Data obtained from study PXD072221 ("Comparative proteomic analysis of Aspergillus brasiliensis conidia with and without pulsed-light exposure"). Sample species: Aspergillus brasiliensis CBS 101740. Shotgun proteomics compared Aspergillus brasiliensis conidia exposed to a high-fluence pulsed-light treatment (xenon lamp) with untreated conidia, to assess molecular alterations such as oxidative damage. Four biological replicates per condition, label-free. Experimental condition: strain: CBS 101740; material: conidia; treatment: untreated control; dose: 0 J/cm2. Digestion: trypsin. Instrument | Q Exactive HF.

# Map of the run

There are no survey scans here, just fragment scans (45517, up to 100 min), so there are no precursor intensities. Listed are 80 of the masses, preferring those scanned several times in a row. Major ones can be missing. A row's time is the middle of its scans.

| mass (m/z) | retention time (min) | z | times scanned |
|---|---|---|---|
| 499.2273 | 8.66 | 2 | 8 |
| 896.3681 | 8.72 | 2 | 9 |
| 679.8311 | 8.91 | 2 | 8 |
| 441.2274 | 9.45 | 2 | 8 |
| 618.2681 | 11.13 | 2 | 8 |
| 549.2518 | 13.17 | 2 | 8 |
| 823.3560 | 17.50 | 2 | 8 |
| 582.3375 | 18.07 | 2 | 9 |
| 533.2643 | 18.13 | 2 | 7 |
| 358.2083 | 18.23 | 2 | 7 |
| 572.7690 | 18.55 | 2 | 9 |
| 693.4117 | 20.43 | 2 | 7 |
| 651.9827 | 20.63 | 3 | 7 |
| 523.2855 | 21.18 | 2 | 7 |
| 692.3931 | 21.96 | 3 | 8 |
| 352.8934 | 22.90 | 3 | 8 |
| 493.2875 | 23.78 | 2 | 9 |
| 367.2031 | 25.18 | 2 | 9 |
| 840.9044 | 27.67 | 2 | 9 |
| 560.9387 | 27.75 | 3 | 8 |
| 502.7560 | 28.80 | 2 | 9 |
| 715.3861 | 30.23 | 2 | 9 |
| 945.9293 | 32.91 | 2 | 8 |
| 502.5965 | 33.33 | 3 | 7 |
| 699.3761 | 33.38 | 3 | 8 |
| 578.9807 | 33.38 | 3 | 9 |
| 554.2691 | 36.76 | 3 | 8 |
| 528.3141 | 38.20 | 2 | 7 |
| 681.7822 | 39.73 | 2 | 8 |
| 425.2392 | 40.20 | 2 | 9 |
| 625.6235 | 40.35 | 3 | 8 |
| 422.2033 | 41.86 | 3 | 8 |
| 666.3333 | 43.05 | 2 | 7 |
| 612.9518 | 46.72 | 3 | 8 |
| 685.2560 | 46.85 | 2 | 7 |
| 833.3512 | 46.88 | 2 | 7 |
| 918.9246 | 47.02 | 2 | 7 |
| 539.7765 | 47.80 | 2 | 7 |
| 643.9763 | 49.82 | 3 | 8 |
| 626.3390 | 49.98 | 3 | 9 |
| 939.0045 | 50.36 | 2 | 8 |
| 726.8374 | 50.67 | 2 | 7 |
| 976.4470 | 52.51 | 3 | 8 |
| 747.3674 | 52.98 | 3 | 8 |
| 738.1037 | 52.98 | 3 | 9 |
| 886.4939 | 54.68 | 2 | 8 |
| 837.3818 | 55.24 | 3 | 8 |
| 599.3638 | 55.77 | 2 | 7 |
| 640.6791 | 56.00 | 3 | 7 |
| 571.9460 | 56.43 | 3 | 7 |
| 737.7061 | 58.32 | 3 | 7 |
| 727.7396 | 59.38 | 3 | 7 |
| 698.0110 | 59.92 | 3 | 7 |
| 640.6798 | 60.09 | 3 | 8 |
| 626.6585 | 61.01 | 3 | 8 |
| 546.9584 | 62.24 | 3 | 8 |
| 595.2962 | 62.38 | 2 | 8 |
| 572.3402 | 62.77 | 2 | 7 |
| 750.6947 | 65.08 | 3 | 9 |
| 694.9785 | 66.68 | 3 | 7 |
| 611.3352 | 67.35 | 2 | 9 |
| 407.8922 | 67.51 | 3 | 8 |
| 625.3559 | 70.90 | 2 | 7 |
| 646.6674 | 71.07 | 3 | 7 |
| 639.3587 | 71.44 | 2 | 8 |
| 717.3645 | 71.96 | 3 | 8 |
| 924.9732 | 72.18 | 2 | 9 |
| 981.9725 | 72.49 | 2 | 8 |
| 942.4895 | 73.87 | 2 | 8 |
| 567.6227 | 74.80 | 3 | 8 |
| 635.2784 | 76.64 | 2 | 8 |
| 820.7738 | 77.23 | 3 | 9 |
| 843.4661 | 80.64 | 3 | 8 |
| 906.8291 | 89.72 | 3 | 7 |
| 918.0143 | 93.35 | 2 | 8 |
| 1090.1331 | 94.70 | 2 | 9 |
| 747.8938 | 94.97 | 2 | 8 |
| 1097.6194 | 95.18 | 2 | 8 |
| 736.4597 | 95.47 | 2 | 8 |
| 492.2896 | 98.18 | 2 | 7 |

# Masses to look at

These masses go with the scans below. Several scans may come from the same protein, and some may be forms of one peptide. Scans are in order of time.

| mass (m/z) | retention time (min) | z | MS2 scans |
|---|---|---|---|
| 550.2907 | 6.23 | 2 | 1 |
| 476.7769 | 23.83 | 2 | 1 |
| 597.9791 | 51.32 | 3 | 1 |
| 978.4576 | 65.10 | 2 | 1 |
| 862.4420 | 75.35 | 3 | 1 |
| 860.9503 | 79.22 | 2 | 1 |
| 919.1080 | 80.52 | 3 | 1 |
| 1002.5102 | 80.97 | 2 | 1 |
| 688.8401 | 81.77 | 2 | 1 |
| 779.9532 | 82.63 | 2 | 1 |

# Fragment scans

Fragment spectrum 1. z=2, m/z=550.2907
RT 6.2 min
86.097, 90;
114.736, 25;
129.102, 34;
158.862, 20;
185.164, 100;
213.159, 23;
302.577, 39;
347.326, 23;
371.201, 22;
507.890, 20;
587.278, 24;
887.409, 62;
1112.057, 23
Fragment ions:
y3: 371.20
y5: 587.28
y8: 887.41
b2: 213.16
y1-H2O: 129.10
a2: 185.16
Imm-L/I: 86.10
Peptide call: IVSNVTDSHK [90%]
Protein: Large ribosomal subunit protein uL15/eL18 domain-containing protein (ASPBRDRAFT_186957, A0A1L9U752)

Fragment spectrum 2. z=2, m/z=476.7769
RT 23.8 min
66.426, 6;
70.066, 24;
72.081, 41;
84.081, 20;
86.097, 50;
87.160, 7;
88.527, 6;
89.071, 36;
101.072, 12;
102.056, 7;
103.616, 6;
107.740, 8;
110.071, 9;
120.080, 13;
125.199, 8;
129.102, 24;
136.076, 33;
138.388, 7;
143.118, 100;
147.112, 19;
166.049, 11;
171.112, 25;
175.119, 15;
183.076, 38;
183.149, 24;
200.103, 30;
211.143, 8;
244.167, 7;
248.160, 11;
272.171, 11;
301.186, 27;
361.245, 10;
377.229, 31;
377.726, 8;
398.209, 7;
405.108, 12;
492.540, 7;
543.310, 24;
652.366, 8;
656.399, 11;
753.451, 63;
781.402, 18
Fragment ions:
y1: 147.11
y2: 244.17
y3: 301.19
y5: 543.31
y6: 656.40
y7: 753.45
y7²⁺: 377.23
b2: 200.10
b6: 652.37
y1-H2O: 129.10
b2-NH3: 183.08
Imm-P: 70.07
Imm-K-NH3: 84.08
Imm-L/I: 86.10
Imm-Q: 101.07
Imm-E: 102.06
Peptide call: AQPILEGPK [99%]
Protein: Mannosyl-oligosaccharide glucosidase (ASPBRDRAFT_131651, A0A1L9UC48)

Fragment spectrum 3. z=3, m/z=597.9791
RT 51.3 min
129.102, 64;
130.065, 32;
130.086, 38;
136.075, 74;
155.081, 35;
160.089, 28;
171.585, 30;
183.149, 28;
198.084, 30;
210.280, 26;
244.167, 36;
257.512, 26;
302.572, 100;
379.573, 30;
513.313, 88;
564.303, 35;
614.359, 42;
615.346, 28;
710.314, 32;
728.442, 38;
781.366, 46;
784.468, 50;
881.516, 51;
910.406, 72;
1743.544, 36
Fragment ions:
y4: 513.31
y5: 614.36
y7: 784.47
y8: 881.52
b6: 710.31
b7: 781.37
b8: 910.41
int PG: 155.08
Imm-Y: 136.08
Peptide call: DRFGAYAEPGLTPLQR via the M+1 peak [90%]
Protein: VHS domain-containing protein (ASPBRDRAFT_197392, A0A1L9UGE6)

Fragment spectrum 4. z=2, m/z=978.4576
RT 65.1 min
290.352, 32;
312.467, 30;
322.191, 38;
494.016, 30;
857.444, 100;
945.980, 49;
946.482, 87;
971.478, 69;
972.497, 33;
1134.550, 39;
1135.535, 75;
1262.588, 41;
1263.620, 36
Fragment ions:
y8: 857.44
y9: 971.48
y10: 1134.55
y11: 1262.59
Peptide call: TGFAWEQYNPETGIGQR via the M+2 peak [85%]
Protein: Mannosyl-oligosaccharide glucosidase (ASPBRDRAFT_131651, A0A1L9UC48)

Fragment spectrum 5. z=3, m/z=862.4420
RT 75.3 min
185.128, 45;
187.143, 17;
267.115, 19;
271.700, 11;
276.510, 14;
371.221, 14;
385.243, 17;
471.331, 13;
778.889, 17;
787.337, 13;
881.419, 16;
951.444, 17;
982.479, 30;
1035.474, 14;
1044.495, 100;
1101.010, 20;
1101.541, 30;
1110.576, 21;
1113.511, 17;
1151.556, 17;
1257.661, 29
Fragment ions:
y7: 881.42
y8: 982.48
y9: 1110.58
y10: 1257.66
y13²⁺: 778.89
y16²⁺: 951.44
y18²⁺: 1044.50
y20²⁺: 1151.56
b2: 185.13
b4: 385.24
y18-H2O²⁺: 1035.47
Peptide call: IAVTIGETEDAEVFKTYETAIER [90%]
Protein: Mannosyl-oligosaccharide glucosidase (ASPBRDRAFT_131651, A0A1L9UC48)

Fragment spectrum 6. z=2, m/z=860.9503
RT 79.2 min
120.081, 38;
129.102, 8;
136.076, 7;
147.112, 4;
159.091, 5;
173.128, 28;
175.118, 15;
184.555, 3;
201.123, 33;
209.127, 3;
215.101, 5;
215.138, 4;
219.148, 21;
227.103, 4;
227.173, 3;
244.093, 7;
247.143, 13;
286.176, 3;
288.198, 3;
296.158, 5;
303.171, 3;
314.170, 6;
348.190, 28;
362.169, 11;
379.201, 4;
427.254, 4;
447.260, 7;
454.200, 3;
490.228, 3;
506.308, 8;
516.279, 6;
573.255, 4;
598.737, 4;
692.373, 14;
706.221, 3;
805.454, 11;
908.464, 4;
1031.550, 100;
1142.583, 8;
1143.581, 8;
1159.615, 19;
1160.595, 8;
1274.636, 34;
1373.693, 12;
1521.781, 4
Fragment ions:
y1: 175.12
y2: 288.20
y4: 506.31
y6: 692.37
y7: 805.45
y9: 1031.55
y9²⁺: 516.28
y10: 1159.62
y11: 1274.64
y12: 1373.69
b2: 201.12
b3: 348.19
b4: 447.26
y10-NH3: 1142.58
a2: 173.13
int VD: 215.10
int FV-CO: 219.15
int PE: 227.10
int DQ: 244.09
int FV: 247.14
int FVD: 362.17
int FVDQ: 490.23
Imm-F: 120.08
y10-NH3 13C: 1143.58
Peptide call: SIFVDQPELGEAFIR [99%]
Protein: Mannosyl-oligosaccharide glucosidase (ASPBRDRAFT_131651, A0A1L9UC48)

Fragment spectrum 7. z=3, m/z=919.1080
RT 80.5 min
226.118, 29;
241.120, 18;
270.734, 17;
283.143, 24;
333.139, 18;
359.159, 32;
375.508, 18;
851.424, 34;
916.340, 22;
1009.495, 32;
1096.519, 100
Fragment ions:
y7: 851.42
y9: 1009.50
y10: 1096.52
int PQ: 226.12
int SSAS: 333.14
Peptide call: SSPQPM(+15.99)TSELLTEQISSASLEFAER via the M+1 peak [50%]
Protein: Mannosyl-oligosaccharide glucosidase (ASPBRDRAFT_131651, A0A1L9UC48), if the peptide is right

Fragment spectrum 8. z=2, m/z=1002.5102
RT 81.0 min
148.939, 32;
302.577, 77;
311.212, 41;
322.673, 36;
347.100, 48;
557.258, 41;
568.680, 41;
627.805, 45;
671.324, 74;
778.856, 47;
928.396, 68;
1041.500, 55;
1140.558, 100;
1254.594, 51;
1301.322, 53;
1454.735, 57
Fragment ions:
b8: 928.40
b9: 1041.50
b10: 1140.56
b11: 1254.59
b11²⁺: 627.81
b12²⁺: 671.32
b13: 1454.74
Peptide call: ALRENDNDIVNSIM(+15.99)ALSI [90%]
Protein: Nascent polypeptide-associated complex subunit alpha (ASPBRDRAFT_46374, A0A1L9UBL5)

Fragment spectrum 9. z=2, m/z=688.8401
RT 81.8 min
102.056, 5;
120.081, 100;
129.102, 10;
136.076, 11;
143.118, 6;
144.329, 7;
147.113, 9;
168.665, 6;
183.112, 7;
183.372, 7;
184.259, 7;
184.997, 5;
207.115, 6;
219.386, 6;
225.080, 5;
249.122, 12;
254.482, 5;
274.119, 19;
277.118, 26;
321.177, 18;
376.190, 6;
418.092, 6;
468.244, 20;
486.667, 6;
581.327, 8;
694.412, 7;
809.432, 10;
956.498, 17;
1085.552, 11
Fragment ions:
y1: 147.11
y3: 321.18
y4: 468.24
y5: 581.33
y6: 694.41
y7: 809.43
y8: 956.50
y9: 1085.55
y1-H2O: 129.10
b3-H2O: 274.12
int FE-CO: 249.12
int FE: 277.12
Imm-E: 102.06
Imm-F: 120.08
Peptide call: GSFEFDILFSSK [99%]
Protein: Mannosyl-oligosaccharide glucosidase (ASPBRDRAFT_131651, A0A1L9UC48)

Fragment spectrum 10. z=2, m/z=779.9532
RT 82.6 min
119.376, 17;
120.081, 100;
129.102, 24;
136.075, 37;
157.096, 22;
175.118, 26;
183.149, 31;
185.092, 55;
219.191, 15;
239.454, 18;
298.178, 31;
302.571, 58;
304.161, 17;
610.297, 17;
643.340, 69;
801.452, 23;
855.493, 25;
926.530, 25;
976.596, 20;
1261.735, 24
Fragment ions:
y8: 976.60
y10: 1261.74
b2: 185.09
b3: 298.18
y1-H2O: 129.10
a2: 157.10
Imm-Y: 136.08
Peptide call: SPIWVNINYLVLK [75%]
Protein: Mannosyl-oligosaccharide glucosidase (ASPBRDRAFT_131651, A0A1L9UC48), if the peptide is right

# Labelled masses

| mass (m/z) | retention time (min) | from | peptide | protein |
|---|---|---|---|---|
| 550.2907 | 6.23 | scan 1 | IVSNVTDSHK | Large ribosomal subunit protein uL15/eL18 domain-containing protein (A0A1L9U752) |
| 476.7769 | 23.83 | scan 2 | AQPILEGPK | Mannosyl-oligosaccharide glucosidase (A0A1L9UC48) |
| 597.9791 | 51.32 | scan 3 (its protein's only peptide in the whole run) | DRFGAYAEPGLTPLQR via the M+1 peak | VHS domain-containing protein (A0A1L9UGE6) (rests on one peptide) |
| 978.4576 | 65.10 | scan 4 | TGFAWEQYNPETGIGQR via the M+2 peak | Mannosyl-oligosaccharide glucosidase (A0A1L9UC48) |
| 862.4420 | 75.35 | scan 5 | IAVTIGETEDAEVFKTYETAIER | Mannosyl-oligosaccharide glucosidase (A0A1L9UC48) |
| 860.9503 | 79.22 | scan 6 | SIFVDQPELGEAFIR | Mannosyl-oligosaccharide glucosidase (A0A1L9UC48) |
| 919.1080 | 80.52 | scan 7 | SSPQPM(+15.99)TSELLTEQISSASLEFAER via the M+1 peak (uncertain) | Mannosyl-oligosaccharide glucosidase (A0A1L9UC48), if the peptide is right |
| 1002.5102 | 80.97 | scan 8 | ALRENDNDIVNSIM(+15.99)ALSI | Nascent polypeptide-associated complex subunit alpha (A0A1L9UBL5) |
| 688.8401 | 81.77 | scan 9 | GSFEFDILFSSK | Mannosyl-oligosaccharide glucosidase (A0A1L9UC48) |
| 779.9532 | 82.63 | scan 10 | SPIWVNINYLVLK (uncertain) | Mannosyl-oligosaccharide glucosidase (A0A1L9UC48), if the peptide is right |

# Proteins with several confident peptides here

- Scans 2, 4, 5, 6 and 9: 5 peptides of Mannosyl-oligosaccharide glucosidase (ASPBRDRAFT_131651, A0A1L9UC48). These scans cover residues 292-303, 394-402, 518-532, 614-636 and 775-791 of its 822 residues. Scans 7 and 10 may belong here too.